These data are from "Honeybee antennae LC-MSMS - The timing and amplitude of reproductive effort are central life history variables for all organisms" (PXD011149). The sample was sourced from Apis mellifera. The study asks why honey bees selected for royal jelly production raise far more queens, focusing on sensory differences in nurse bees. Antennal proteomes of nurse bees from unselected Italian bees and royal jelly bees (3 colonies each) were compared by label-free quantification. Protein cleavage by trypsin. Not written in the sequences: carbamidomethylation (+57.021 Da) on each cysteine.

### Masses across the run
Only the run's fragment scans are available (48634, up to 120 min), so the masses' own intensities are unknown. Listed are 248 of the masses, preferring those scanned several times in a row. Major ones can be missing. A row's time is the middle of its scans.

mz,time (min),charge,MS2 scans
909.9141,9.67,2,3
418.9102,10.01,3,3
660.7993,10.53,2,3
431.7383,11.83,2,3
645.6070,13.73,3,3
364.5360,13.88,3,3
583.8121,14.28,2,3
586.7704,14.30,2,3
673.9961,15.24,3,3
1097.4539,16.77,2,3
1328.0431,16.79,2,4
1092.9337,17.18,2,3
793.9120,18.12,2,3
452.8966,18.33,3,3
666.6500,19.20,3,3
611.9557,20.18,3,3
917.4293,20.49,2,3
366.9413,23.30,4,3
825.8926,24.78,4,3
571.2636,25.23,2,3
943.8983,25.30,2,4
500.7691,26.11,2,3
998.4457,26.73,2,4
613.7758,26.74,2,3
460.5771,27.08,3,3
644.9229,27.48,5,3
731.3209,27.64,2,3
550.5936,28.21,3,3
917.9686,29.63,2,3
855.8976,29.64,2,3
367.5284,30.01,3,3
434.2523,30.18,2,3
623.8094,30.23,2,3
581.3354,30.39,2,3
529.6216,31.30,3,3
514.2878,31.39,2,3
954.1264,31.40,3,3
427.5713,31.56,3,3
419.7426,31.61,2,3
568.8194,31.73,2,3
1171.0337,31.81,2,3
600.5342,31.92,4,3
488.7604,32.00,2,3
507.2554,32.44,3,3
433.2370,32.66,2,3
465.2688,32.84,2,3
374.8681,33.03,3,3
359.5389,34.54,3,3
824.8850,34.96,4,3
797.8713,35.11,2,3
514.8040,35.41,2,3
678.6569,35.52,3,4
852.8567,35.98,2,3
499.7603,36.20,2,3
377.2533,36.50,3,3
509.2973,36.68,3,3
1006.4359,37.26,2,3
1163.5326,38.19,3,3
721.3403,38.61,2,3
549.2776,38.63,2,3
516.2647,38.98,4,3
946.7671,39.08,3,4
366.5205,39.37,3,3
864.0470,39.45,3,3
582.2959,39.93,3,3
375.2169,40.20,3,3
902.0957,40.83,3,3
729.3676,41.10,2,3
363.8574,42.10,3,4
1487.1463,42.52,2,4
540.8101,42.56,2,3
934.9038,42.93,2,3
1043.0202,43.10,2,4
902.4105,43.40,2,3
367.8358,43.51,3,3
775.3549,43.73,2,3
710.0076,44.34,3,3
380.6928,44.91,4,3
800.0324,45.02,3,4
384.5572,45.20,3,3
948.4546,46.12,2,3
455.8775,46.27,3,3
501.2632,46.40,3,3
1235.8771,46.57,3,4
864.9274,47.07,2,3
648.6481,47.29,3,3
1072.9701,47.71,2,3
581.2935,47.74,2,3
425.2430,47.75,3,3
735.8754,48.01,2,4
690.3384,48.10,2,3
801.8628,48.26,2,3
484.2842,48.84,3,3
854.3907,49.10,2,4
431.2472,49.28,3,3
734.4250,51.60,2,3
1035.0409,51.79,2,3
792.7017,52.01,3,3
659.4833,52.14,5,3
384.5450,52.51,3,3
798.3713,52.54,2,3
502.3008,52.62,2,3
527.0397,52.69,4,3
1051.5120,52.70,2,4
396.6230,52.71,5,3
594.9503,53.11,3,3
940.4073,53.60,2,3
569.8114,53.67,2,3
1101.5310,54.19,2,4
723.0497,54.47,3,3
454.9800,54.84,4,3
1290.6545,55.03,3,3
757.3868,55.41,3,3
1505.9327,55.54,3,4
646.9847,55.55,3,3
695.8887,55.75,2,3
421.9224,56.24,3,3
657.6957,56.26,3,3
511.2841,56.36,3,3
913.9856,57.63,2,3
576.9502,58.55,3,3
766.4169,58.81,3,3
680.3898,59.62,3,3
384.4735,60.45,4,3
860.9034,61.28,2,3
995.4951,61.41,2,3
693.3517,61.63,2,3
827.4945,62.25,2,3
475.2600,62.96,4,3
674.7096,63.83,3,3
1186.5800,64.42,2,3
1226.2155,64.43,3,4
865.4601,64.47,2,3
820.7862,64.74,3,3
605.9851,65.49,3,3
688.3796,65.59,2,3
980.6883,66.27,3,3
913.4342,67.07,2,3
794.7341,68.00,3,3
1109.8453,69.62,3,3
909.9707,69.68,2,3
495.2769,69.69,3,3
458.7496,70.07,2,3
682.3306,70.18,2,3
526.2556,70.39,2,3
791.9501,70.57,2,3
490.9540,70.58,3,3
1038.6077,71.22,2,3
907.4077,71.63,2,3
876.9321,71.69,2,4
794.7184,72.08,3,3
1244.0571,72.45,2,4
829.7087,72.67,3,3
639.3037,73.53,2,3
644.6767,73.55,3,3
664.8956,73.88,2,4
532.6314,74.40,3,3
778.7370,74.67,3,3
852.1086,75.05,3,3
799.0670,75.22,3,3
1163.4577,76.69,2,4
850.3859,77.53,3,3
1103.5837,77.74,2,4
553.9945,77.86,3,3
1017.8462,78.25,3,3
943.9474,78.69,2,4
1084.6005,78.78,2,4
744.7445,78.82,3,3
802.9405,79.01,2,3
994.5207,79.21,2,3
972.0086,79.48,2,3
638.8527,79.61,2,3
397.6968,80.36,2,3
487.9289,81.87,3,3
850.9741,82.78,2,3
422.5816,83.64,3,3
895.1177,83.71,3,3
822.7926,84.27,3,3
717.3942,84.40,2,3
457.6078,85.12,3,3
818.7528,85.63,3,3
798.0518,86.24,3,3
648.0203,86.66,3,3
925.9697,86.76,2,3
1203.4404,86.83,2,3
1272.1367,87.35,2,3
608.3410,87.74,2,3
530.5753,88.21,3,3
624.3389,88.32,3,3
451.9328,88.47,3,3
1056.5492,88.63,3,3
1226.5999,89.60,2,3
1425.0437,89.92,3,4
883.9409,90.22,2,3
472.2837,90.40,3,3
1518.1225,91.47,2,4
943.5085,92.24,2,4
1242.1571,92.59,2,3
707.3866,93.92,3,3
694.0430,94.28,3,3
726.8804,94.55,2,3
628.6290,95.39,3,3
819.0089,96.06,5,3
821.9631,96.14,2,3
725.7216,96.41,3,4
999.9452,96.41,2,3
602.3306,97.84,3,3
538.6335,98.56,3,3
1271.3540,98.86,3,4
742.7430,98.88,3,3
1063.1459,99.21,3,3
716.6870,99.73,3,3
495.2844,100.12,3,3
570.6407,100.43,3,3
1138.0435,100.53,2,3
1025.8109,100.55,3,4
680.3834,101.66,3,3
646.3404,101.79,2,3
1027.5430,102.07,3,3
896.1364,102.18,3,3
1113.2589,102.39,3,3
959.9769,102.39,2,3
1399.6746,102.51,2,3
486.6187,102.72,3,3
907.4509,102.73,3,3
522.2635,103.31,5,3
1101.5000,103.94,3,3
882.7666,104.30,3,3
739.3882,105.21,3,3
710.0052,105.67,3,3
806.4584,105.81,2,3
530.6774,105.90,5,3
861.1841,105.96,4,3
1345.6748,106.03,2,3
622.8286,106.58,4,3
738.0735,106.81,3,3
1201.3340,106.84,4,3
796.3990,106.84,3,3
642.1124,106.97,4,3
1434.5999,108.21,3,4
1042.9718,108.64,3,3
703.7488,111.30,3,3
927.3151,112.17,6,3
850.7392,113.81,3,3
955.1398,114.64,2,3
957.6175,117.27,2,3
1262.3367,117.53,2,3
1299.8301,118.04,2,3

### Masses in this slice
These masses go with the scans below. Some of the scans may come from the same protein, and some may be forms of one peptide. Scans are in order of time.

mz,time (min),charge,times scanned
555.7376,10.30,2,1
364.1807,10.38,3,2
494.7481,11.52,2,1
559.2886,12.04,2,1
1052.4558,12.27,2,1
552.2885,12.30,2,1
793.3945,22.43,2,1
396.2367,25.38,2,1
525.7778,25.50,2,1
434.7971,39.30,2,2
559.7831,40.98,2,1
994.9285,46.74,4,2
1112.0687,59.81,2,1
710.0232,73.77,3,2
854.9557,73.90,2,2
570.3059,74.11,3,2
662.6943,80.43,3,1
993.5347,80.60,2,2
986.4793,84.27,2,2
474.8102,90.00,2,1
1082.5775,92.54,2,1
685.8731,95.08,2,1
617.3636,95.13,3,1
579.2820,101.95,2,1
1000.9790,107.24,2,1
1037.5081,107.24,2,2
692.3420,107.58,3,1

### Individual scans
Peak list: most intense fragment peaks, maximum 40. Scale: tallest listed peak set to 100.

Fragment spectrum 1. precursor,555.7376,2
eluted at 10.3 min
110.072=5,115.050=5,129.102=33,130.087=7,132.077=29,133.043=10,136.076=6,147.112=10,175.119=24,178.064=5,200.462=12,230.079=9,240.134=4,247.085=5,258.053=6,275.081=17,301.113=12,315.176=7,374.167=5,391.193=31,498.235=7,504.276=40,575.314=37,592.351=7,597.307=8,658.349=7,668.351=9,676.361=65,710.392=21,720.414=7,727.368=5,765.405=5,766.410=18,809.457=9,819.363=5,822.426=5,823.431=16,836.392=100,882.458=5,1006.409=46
Putative IDs:
1. NCCTALSER	secure, 99%
Source protein: Metaxin-2 isoform X1 (726364, A0A7M7GJB8)
Matched peaks:
175.12 → y1
391.19 → y3
504.28 → y4
575.31 → y5
676.36 → y6
836.39 → y7
275.08 → b2
374.17 → y3-17
658.35 → y6-18
819.36 → y7-17
258.05 → b2-17
247.09 → a2
133.04 → imm C(cam)

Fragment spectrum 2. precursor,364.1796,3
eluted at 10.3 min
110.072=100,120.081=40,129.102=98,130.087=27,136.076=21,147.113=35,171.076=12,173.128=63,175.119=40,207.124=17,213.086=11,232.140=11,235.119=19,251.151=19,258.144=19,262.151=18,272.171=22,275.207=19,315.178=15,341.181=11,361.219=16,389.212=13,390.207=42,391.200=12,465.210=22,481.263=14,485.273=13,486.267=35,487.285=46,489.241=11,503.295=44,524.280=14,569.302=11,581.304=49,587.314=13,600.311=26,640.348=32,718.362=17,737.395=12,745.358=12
Putative IDs:
1. KDEHGYVSR	secure, 99%
Source protein: Protein lethal(2)essential for life (412197, A0A7M7R5L1)
Matched peaks:
175.12 → y1
262.15 → y2
361.22 → y3
524.28 → y4
581.30 → y5
718.36 → y6
110.07 → imm H
136.08 → imm Y

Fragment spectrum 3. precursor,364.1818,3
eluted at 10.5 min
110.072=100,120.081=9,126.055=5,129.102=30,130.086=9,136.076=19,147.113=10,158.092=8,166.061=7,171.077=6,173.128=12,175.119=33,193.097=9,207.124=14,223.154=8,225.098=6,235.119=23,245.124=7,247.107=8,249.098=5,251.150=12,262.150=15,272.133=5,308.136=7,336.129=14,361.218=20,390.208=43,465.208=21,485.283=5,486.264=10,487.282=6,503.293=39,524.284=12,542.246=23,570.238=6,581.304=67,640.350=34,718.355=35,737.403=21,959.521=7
The same precursor as scan 2 and at about the same time. Recurring here: scan 2's y1, y2, y3, y4 and y5.
Putative IDs:
1. KDEHGYVSR	secure, 99%
Source protein: Protein lethal(2)essential for life (412197, A0A7M7R5L1)
Matched peaks:
175.12 → y1
262.15 → y2
361.22 → y3
524.28 → y4
581.30 → y5
158.09 → y1-17
245.12 → y2-17
247.11 → b4-17^2
110.07 → imm H
136.08 → imm Y
Likely co-fragmented peptide: ESHPHLTNR [z=3] - y3 390.21, y4 503.29, y5 640.35, y6 737.40

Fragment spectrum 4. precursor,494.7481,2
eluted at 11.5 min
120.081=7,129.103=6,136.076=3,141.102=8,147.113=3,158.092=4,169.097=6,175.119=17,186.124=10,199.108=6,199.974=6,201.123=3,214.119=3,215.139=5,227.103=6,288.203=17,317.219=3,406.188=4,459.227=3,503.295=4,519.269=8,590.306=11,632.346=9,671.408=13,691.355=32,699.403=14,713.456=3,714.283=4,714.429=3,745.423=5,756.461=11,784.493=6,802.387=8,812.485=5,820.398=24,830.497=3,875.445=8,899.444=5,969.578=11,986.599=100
Putative IDs:
1. APETALCAR	secure, 99%
Source protein: Apamin (P01500)
Matched peaks:
175.12 → y1
406.19 → y3
519.27 → y4
590.31 → y5
691.36 → y6
820.40 → y7
459.23 → y8^2
169.10 → b2
158.09 → y1-17
802.39 → y7-18
899.44 → y8-18
141.10 → a2

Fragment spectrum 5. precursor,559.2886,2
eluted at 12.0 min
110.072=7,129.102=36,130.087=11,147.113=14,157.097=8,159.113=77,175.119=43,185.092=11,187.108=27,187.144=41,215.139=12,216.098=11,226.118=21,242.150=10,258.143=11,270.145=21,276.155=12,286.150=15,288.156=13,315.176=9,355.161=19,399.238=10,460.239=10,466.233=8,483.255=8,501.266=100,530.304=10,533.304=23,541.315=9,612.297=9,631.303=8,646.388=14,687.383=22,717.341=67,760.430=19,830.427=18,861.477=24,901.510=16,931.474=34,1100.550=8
Putative IDs:
1. SVTISEPQEK	secure, 99%
Source protein: Uncharacterized protein LOC410167 (LOC410167, A0A7M7R638)
Matched peaks:
147.11 → y1
276.16 → y2
501.27 → y4
717.34 → y6
830.43 → y7
931.47 → y8
187.11 → b2
288.16 → b3
129.10 → y1-18
130.09 → y1-17
258.14 → y2-18
483.26 → y4-18
612.30 → y5-18
270.15 → b3-18
159.11 → a2
187.14 → TI-28 internal
215.14 → TI internal
226.12 → PQ internal
355.16 → EPQ internal

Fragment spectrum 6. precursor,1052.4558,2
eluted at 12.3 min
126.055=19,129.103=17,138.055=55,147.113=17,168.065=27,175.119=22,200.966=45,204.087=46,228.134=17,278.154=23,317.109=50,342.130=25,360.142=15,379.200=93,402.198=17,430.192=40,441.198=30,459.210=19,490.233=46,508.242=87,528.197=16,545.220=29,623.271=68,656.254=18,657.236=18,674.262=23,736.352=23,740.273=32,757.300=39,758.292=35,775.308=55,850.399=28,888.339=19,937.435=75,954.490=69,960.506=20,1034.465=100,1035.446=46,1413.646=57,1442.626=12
Putative IDs: no reliable match

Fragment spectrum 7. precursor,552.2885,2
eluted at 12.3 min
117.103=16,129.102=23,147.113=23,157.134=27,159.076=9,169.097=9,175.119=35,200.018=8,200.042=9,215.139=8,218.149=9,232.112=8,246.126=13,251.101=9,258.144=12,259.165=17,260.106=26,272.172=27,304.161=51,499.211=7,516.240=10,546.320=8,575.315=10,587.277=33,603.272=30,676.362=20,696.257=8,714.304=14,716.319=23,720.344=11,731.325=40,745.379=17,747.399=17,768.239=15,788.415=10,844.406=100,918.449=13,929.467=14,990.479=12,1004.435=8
Putative IDs:
1. IDQATGLTER	secure, 99%
Source protein: Globin 1 (Glob1, Q14SN0)
Matched peaks:
175.12 → y1
304.16 → y2
575.32 → y5
676.36 → y6
747.40 → y7
990.48 → y9

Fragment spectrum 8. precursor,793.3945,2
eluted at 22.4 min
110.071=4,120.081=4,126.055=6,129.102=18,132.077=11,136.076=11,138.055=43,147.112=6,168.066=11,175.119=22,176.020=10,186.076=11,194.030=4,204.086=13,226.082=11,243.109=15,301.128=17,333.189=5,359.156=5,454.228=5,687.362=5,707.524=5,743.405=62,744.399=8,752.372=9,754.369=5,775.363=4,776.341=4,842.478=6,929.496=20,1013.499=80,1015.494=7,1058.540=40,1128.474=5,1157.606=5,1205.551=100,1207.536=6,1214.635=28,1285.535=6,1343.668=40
Putative IDs:
1. NQEGVESVPLTQER	secure, 99%
Source protein: Proteasome subunit beta type-1 (411695, A0A7M7R821)
Matched peaks:
175.12 → y1
743.41 → y6
842.48 → y7
929.50 → y8
1058.54 → y9
1157.61 → y10
1214.64 → y11
1343.67 → y12
243.11 → b2
226.08 → b2-17
359.16 → TQE internal

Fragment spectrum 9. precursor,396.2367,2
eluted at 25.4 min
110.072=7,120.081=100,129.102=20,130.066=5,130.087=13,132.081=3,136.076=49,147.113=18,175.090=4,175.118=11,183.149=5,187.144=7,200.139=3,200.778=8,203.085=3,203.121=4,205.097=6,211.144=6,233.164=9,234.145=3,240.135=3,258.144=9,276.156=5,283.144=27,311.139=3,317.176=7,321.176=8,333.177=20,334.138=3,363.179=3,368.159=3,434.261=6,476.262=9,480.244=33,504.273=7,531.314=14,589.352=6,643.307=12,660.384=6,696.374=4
Putative IDs:
1. LFPLSSK	probable, 90%
Source protein: Proteasome subunit beta type-1 (411695, A0A7M7R821)
Matched peaks:
147.11 → y1
234.15 → y2
321.18 → y3
434.26 → y4
531.31 → y5
129.10 → y1-18
130.09 → y1-17
233.16 → a2
120.08 → imm F

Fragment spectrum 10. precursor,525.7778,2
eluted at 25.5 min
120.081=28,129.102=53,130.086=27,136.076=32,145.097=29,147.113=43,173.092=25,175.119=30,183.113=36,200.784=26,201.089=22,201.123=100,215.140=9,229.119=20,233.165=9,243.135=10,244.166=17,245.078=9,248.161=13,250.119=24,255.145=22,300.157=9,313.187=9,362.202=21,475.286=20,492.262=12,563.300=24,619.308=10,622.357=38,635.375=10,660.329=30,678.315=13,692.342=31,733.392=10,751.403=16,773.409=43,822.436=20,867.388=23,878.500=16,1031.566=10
Putative IDs:
1. EVAEFLNTK	secure, 99%
Source protein: Uncharacterized protein LOC412607 isoform X1 (LOC412607, A0A7M7LR70)
Matched peaks:
147.11 → y1
248.16 → y2
362.20 → y3
475.29 → y4
622.36 → y5
751.40 → y6
822.44 → y7
229.12 → b2
300.16 → b3
129.10 → y1-18
130.09 → y1-17
733.39 → y6-18
201.12 → a2
120.08 → imm F

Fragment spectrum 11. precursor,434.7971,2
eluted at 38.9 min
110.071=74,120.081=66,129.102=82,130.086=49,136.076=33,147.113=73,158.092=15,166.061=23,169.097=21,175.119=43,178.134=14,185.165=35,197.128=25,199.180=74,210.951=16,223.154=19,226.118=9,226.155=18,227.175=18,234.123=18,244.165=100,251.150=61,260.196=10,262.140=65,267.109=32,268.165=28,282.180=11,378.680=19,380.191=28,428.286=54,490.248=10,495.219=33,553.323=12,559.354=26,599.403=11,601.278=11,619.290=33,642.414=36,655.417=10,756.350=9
Putative IDs:
1. LLLTALPK	secure, 98%
Source protein: Uncharacterized protein LOC412607 isoform X1 (LOC412607, A0A7M7LR70)
Matched peaks:
147.11 → y1
244.17 → y2
428.29 → y4
642.41 → y6
227.18 → b2
129.10 → y1-18
130.09 → y1-17
226.16 → y2-18
199.18 → a2
282.18 → ALP internal

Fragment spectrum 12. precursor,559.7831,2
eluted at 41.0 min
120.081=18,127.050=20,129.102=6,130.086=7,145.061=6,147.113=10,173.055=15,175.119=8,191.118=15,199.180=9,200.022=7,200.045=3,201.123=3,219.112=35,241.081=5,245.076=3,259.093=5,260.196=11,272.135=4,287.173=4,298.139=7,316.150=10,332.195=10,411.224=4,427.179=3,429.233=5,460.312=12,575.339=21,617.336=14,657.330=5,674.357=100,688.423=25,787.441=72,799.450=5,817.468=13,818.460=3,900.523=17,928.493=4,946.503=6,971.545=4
Putative IDs:
1. GDEELDSLIK	secure, 99%
Source protein: a variant or close relative of Histone H2A (LOC552322, A0A7M7RBN6)
Matched peaks:
147.11 → y1
260.20 → y2
460.31 → y4
575.34 → y5
688.42 → y6
817.47 → y7
946.50 → y8
173.06 → b2
129.10 → y1-18
130.09 → y1-17
799.45 → y7-18
928.49 → y8-18
145.06 → a2
298.14 → LDS-18 internal
316.15 → LDS internal
429.23 → LDSL internal
Likely co-fragmented peptide: FAIIGGSALNR [z=2] - y1 175.12, b2 219.11, b3 332.20, y6 617.34, y7 674.36, y8 787.44, y9 900.52

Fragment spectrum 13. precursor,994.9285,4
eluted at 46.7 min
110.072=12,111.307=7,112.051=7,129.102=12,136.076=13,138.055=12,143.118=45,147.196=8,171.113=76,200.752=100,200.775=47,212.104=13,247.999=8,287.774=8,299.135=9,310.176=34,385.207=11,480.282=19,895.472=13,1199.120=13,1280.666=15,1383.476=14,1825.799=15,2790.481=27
Putative IDs:
1. VAVDPNSGCNTCNYCHDGSYQHCSAGGINSTIGIYK	uncertain, 60%
Source protein: Uncharacterized protein LOC410167 (LOC410167, A0A7M7R638), if the peptide is right
Matched peaks:
310.18 → y2
480.28 → y4
895.47 → y8
1280.67 → y13
171.11 → b2
385.21 → b4
129.10 → y1-18
143.12 → a2
212.10 → PN internal
299.14 → PNS internal
110.07 → imm H
136.08 → imm Y

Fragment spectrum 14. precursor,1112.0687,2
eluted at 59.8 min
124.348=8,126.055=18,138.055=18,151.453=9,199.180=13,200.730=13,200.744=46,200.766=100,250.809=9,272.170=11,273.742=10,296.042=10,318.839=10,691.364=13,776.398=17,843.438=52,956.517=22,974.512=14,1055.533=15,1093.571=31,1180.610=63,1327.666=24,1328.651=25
Putative IDs: no peptide assigned

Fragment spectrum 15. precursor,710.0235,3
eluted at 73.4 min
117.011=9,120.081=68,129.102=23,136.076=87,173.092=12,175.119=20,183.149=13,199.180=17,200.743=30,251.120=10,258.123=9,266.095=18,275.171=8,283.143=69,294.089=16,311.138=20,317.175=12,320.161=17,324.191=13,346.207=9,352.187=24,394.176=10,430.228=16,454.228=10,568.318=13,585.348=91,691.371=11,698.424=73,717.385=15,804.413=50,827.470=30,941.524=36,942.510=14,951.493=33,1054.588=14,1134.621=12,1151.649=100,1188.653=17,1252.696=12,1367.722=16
Putative IDs:
1. YFTAFMDTPLNELPANKR	secure, 99%
Source protein: Globin 1 (Glob1, Q14SN0)
Matched peaks:
175.12 → y1
585.35 → y5
698.42 → y6
827.47 → y7
941.52 → y8
1054.59 → y9
1151.65 → y10
1252.70 → y11
1367.72 → y12
311.14 → b2
568.32 → y5-17
1134.62 → y10-17
394.18 → b3-18
283.14 → a2
173.09 → TA internal
320.16 → FTA internal
454.23 → PLNE internal
120.08 → imm F
136.08 → imm Y

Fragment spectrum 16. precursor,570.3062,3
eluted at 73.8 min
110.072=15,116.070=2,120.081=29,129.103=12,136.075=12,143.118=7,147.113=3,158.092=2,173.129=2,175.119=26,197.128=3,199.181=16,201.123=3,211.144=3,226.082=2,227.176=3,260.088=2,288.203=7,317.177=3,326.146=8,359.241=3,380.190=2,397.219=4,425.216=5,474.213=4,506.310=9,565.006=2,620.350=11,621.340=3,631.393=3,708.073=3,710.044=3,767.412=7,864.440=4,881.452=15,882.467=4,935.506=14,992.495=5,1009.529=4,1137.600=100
Putative IDs:
1. IITSDGIQNFNFALR	secure, 99%
Source protein: Proteasome subunit beta type-1 (411695, A0A7M7R821)
Matched peaks:
175.12 → y1
288.20 → y2
359.24 → y3
506.31 → y4
620.35 → y5
767.41 → y6
881.45 → y7
1009.53 → y8
227.18 → b2
158.09 → y1-17
864.44 → y7-17
992.50 → y8-17
199.18 → a2
260.09 → SDG internal
120.08 → imm F

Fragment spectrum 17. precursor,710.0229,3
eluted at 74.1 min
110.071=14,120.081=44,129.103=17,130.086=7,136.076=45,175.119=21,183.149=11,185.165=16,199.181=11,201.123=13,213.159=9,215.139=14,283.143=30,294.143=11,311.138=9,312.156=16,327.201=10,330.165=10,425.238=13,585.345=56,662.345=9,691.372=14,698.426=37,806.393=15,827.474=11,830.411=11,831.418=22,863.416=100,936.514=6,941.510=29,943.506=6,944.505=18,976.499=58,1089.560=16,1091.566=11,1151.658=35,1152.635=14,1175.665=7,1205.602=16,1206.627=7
The same precursor as scan 15. Shared peaks include that scan's b2, y1, y5, y6, y7, y8 and y10.
Putative IDs:
1. YFTAFMDTPLNELPANKR	probable, 90%
Source protein: Globin 1 (Glob1, Q14SN0)
Matched peaks:
175.12 → y1
585.35 → y5
698.43 → y6
827.47 → y7
941.51 → y8
1151.66 → y10
311.14 → b2
283.14 → a2
120.08 → imm F
136.08 → imm Y

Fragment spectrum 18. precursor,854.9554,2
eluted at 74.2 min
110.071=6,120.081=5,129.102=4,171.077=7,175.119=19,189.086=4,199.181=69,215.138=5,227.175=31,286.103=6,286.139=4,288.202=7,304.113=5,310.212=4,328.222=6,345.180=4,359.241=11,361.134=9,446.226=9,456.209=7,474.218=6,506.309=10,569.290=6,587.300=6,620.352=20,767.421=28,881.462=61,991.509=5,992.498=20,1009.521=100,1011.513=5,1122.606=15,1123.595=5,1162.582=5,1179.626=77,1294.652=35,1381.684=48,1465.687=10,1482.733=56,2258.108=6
Same neutral mass as scan 16, in a different charge state and at about the same time. The peaks in common include scan 16's y1, y2, y3, y4, y5, y6, y7 and y8.
Putative IDs:
1. IITSDGIQNFNFALR	secure, 99%
Source protein: Proteasome subunit beta type-1 (411695, A0A7M7R821)
Matched peaks:
175.12 → y1
288.20 → y2
359.24 → y3
506.31 → y4
620.35 → y5
767.42 → y6
881.46 → y7
1009.52 → y8
1122.61 → y9
1179.63 → y10
1294.65 → y11
1381.68 → y12
1482.73 → y13
227.18 → b2
328.22 → b3
587.30 → b6
992.50 → y8-17
310.21 → b3-18
569.29 → b6-18
199.18 → a2
171.08 → TS-18 internal
189.09 → TS internal
215.14 → IT internal
286.10 → TSD-18 internal
286.14 → DGI internal
304.11 → TSD internal
361.13 → TSDG internal
120.08 → imm F

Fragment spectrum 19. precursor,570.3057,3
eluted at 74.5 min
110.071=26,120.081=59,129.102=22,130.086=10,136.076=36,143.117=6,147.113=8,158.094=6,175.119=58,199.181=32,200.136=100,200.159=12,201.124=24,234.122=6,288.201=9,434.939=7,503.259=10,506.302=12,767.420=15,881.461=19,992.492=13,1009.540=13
Same neutral mass as scan 18, in a different charge state and at about the same time. The peaks in common include that scan's y1, y2, y4, y6, y7 and y8.
Putative IDs:
1. IITSDGIQNFNFALR	probable, 90%
Source protein: Proteasome subunit beta type-1 (411695, A0A7M7R821)
Matched peaks:
175.12 → y1
288.20 → y2
506.30 → y4
767.42 → y6
881.46 → y7
1009.54 → y8
158.09 → y1-17
992.49 → y8-17
199.18 → a2
503.26 → IQNF internal
120.08 → imm F

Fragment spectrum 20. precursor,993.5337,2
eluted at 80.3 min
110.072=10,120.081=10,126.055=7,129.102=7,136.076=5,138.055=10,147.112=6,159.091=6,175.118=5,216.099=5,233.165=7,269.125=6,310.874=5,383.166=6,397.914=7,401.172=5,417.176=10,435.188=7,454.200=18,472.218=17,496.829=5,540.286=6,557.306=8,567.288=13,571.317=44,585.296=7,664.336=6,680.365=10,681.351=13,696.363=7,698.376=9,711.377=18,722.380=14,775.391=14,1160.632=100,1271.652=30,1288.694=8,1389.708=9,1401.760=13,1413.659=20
Putative IDs:
1. AGGSAGALLQPLLDNQIGYK	probable, 90%
Source protein: Proteasome subunit beta type-1 (411695, A0A7M7R821)
Matched peaks:
147.11 → y1
722.38 → y6
1160.63 → y10
1288.69 → y11
1401.76 → y12
401.17 → b6
472.22 → b7
585.30 → b8
698.38 → b9
129.10 → y1-18
1271.65 → y11-17
383.17 → b6-18
454.20 → b7-18
567.29 → b8-18
680.37 → b9-18
557.31 → a8
216.10 → GSA internal
681.35 → PLLDNQ internal
136.08 → imm Y

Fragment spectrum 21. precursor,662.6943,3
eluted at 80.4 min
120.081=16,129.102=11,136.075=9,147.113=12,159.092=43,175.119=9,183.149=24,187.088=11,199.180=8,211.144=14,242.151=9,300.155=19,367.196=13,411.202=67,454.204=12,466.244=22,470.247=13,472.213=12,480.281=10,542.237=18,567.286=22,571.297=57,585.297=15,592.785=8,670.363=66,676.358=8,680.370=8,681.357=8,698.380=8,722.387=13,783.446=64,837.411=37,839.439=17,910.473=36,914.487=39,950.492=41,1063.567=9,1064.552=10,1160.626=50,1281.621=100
Same neutral mass as scan 20, in a different charge state and at about the same time. Shared peaks include scan 20's b7, b8, b9, y1, y6 and y10.
Putative IDs:
1. AGGSAGALLQPLLDNQIGYK	secure, 99%
Source protein: Proteasome subunit beta type-1 (411695, A0A7M7R821)
Matched peaks:
147.11 → y1
367.20 → y3
480.28 → y4
722.39 → y6
837.41 → y7
950.49 → y8
1063.57 → y9
1160.63 → y10
472.21 → b7
585.30 → b8
698.38 → b9
129.10 → y1-18
454.20 → b7-18
567.29 → b8-18
680.37 → b9-18
242.15 → GAL internal
681.36 → PLLDNQ internal
136.08 → imm Y

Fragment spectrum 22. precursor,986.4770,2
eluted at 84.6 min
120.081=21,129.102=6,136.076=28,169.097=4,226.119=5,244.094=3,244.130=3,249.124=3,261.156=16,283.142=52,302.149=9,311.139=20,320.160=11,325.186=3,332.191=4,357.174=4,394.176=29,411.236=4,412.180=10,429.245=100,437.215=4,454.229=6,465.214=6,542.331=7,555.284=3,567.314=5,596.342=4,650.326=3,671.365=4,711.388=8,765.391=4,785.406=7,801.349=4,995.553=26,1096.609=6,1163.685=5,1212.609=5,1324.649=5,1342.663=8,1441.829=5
Against scan 17, this peptide measures about 156.11 Da lighter. Recurring here: that scan's b2. Shifted by that mass: scan 17's y5 to 429.25 (y4 here), y6 to 542.33 (y5 here), y7 to 671.37 (y6 here), y8 to 785.41 (y7 here), y10 to 995.55 (y9 here).
Putative IDs:
1. YFTAFMDTPLNELPANK	secure, 99%
Source protein: Globin 1 (Glob1, Q14SN0)
Matched peaks:
261.16 → y2
332.19 → y3
429.25 → y4
542.33 → y5
671.37 → y6
785.41 → y7
995.55 → y9
1096.61 → y10
1342.66 → y12
311.14 → b2
412.18 → b3
129.10 → y1-18
244.13 → y2-17
411.24 → y4-18
1324.65 → y12-18
394.18 → b3-18
465.21 → b4-18
283.14 → a2
169.10 → PA internal
244.09 → NE internal
249.12 → FT internal
302.15 → FTA-18 internal
320.16 → FTA internal
325.19 → PLN internal
357.17 → LNE internal
454.23 → PLNE internal
567.31 → PLNEL internal
120.08 → imm F
136.08 → imm Y

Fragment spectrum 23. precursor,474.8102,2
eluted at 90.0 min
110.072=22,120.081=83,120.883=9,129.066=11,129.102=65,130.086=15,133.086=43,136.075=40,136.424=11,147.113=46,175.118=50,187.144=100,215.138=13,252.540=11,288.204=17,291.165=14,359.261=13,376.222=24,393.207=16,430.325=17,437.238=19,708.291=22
Putative IDs: not identified

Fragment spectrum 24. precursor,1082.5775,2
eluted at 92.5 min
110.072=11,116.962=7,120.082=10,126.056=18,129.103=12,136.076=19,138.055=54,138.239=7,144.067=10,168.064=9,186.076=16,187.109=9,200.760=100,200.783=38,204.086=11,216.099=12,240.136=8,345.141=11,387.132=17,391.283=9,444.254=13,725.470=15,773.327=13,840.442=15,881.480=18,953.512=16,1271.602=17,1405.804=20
Putative IDs: unidentified

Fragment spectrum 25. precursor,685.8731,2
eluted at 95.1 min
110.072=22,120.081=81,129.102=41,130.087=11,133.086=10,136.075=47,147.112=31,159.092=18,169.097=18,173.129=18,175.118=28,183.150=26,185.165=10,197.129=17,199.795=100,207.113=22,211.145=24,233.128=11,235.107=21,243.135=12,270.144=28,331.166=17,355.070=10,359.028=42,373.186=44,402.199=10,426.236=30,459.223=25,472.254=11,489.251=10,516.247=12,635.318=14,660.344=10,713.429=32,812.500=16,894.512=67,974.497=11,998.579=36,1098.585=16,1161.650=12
Putative IDs:
1. FSIEPFQVYLK	probable, 90%
Source protein: Uncharacterized protein LOC410167 (LOC410167, A0A7M7R638)
Matched peaks:
147.11 → y1
894.51 → y7
235.11 → b2
129.10 → y1-18
130.09 → y1-17
459.22 → b4-18
207.11 → a2
373.19 → PFQ internal
472.25 → PFQV internal
635.32 → PFQVY internal
120.08 → imm F
136.08 → imm Y

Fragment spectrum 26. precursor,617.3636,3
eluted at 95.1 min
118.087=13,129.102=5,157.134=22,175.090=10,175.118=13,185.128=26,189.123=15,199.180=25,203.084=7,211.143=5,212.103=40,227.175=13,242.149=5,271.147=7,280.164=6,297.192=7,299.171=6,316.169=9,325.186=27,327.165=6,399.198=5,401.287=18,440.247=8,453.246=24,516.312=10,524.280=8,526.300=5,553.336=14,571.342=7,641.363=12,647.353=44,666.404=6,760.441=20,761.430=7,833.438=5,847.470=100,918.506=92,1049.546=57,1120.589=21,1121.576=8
Putative IDs:
1. LLSGVTIAQGGVLPNIQAV	probable, 90%
Source protein: Histone H2A (LOC552322, A0A7M7RBN6)
Matched peaks:
118.09 → y1
189.12 → y2
641.36 → y6
227.18 → b2
571.34 → b6
299.17 → y3-18
553.34 → b6-18
199.18 → a2

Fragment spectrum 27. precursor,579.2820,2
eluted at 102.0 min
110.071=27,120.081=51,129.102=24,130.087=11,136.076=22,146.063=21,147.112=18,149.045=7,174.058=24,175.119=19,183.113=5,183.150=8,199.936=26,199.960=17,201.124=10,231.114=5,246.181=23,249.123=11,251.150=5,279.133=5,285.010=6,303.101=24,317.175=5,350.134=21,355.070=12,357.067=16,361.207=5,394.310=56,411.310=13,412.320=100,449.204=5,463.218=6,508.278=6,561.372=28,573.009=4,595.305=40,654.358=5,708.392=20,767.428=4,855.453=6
Putative IDs:
1. (ac)-MEFLSFDVK	secure, 99%
Source protein: Uncharacterized protein LOC410167 (LOC410167, A0A7M7R638)
Matched peaks:
147.11 → y1
246.18 → y2
361.21 → y3
508.28 → y4
595.31 → y5
708.39 → y6
855.45 → y7
174.06 → b1
303.10 → b2
129.10 → y1-18
130.09 → y1-17
146.06 → a1
350.13 → SFD internal
449.20 → SFDV internal
463.22 → LSFD internal
120.08 → imm F

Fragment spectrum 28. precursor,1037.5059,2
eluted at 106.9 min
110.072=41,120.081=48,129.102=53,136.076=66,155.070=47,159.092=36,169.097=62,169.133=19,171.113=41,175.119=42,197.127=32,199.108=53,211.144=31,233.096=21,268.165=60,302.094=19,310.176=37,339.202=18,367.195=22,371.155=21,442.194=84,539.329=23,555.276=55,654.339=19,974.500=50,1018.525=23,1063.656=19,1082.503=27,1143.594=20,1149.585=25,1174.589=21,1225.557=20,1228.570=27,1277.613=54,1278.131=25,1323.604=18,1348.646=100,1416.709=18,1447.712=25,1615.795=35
Putative IDs:
1. EMPTPAVAQMLSTMLYYK	probable, 90%
Source protein: Proteasome subunit beta type-1 (411695, A0A7M7R821)
Matched peaks:
310.18 → y2
1018.53 → y8
1149.59 → y9
1277.61 → y10
1348.65 → y11
1447.71 → y12
1615.80 → y14
129.10 → y1-18
233.10 → a2
268.17 → PAV internal
339.20 → PAVA internal
367.20 → PTPA internal
136.08 → imm Y

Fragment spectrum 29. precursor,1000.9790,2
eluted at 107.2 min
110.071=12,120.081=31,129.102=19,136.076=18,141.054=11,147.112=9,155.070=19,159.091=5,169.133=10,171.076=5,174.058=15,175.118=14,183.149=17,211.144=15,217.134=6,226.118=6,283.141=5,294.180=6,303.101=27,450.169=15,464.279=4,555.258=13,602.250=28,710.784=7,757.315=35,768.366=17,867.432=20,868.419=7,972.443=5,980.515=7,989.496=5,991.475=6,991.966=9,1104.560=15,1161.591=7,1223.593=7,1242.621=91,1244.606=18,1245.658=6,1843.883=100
Putative IDs:
1. (ac)-MEFSQLENIVNVNYMK	secure, 99%
Source protein: Phosphoacetylglucosamine mutase (LOC725539, A0A7M7MPJ5)
Matched peaks:
147.11 → y1
555.26 → y4
768.37 → y6
867.43 → y7
980.52 → y8
1223.59 → y10
174.06 → b1
303.10 → b2
450.17 → b3
129.10 → y1-18
991.97 → prec-18^2
120.08 → imm F
136.08 → imm Y

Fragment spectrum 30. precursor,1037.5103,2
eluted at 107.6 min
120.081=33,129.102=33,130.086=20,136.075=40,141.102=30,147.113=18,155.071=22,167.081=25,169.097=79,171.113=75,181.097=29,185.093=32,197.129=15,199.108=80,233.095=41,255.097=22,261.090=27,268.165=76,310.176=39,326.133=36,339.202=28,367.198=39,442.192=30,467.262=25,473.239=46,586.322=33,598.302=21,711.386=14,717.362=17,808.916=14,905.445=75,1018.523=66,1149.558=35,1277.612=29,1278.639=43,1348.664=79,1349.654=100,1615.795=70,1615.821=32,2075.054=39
The same precursor as scan 28. Shared peaks include scan 28's y2, y8, y10, y11 and y14.
Putative IDs:
1. EMPTPAVAQMLSTMLYYK	secure, 99%
Source protein: Proteasome subunit beta type-1 (411695, A0A7M7R821)
Matched peaks:
147.11 → y1
310.18 → y2
473.24 → y3
586.32 → y4
717.36 → y5
905.45 → y7
1018.52 → y8
1149.56 → y9
1277.61 → y10
1348.66 → y11
1615.82 → y14
261.09 → b2
129.10 → y1-18
130.09 → y1-17
233.10 → a2
268.17 → PAV internal
339.20 → PAVA internal
367.20 → PTPA internal
467.26 → PAVAQ internal
598.30 → PAVAQM internal
136.08 → imm Y

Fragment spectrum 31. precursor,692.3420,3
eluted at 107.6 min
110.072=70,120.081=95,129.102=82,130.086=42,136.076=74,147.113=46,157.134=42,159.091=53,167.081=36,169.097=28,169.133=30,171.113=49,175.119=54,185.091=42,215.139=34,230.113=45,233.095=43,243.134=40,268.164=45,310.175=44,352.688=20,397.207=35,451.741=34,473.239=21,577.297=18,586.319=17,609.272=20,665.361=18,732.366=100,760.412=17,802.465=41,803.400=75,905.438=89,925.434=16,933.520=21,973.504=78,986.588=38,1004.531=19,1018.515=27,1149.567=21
Putative IDs:
1. EMPTPAVAQMLSTMLYYK picked at isotope +1	probable, 90%
Source protein: Proteasome subunit beta type-1 (411695, A0A7M7R821)
Matched peaks:
147.11 → y1
310.18 → y2
473.24 → y3
586.32 → y4
905.44 → y7
1018.52 → y8
1149.57 → y9
925.43 → b9
129.10 → y1-18
130.09 → y1-17
609.27 → b6-18
233.10 → a2
268.16 → PAV internal
136.08 → imm Y

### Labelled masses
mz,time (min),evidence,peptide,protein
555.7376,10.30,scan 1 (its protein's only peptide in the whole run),NCCTALSER,Metaxin-2 isoform X1 (A0A7M7GJB8) (rests on one peptide)
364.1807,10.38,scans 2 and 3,KDEHGYVSR,Protein lethal(2)essential for life (A0A7M7R5L1)
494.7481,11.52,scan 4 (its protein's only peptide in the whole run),APETALCAR,Apamin (P01500) (rests on one peptide)
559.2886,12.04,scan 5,SVTISEPQEK,Uncharacterized protein LOC410167 (A0A7M7R638)
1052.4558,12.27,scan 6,unlabelled,-
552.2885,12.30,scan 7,IDQATGLTER,Glob1
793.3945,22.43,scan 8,NQEGVESVPLTQER,Proteasome subunit beta type-1 (A0A7M7R821)
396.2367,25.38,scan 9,LFPLSSK,Proteasome subunit beta type-1 (A0A7M7R821)
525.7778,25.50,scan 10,EVAEFLNTK,Uncharacterized protein LOC412607 isoform X1 (A0A7M7LR70)
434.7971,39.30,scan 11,LLLTALPK,Uncharacterized protein LOC412607 isoform X1 (A0A7M7LR70)
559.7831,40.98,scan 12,GDEELDSLIK,a variant or close relative of Histone H2A (A0A7M7RBN6)
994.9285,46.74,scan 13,VAVDPNSGCNTCNYCHDGSYQHCSAGGINSTIGIYK (uncertain),"Uncharacterized protein LOC410167 (A0A7M7R638), if the peptide is right"
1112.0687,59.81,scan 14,unlabelled,-
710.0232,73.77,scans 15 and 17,YFTAFMDTPLNELPANKR,Glob1
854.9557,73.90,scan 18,IITSDGIQNFNFALR,Proteasome subunit beta type-1 (A0A7M7R821)
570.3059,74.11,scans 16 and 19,IITSDGIQNFNFALR,Proteasome subunit beta type-1 (A0A7M7R821)
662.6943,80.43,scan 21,AGGSAGALLQPLLDNQIGYK,Proteasome subunit beta type-1 (A0A7M7R821)
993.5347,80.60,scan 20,AGGSAGALLQPLLDNQIGYK,Proteasome subunit beta type-1 (A0A7M7R821)
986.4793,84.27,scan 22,YFTAFMDTPLNELPANK,Glob1
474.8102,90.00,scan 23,unlabelled,-
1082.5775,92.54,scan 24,unlabelled,-
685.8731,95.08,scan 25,FSIEPFQVYLK,Uncharacterized protein LOC410167 (A0A7M7R638)
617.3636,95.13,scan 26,LLSGVTIAQGGVLPNIQAV,Histone H2A (A0A7M7RBN6)
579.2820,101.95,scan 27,(ac)-MEFLSFDVK,Uncharacterized protein LOC410167 (A0A7M7R638)
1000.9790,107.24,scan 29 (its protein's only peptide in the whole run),(ac)-MEFSQLENIVNVNYMK,Phosphoacetylglucosamine mutase (A0A7M7MPJ5) (rests on one peptide)
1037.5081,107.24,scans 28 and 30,EMPTPAVAQMLSTMLYYK,Proteasome subunit beta type-1 (A0A7M7R821)
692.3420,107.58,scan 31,EMPTPAVAQMLSTMLYYK picked at isotope +1,Proteasome subunit beta type-1 (A0A7M7R821)

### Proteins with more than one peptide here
- Scans 5, 25 and 27: 3 peptides of Uncharacterized protein LOC410167 (LOC410167, A0A7M7R638). These scans cover residues 1-9, 194-203 and 265-275 of its 338 residues. Scan 13 may belong here too.
- Scans 7, 15, 17 and 22: 3 peptides of Globin 1 (Glob1, Q14SN0). These scans cover residues 18-27 and 64-81 of its 171 residues.
- Scans 8, 9, 16, 18, 19, 20, 21, 28, 30 and 31: 5 peptides of Proteasome subunit beta type-1 (411695, A0A7M7R821). These scans cover residues 66-72, 105-122, 160-193 and 220-234 of its 236 residues.
- Scans 10 and 11: 2 peptides of Uncharacterized protein LOC412607 isoform X1 (LOC412607, A0A7M7LR70). These scans cover residues 293-301 and 1168-1175 of its 1199 residues.
- Scans 12 and 26: 2 peptides of Histone H2A (LOC552322, A0A7M7RBN6) or of its close relatives.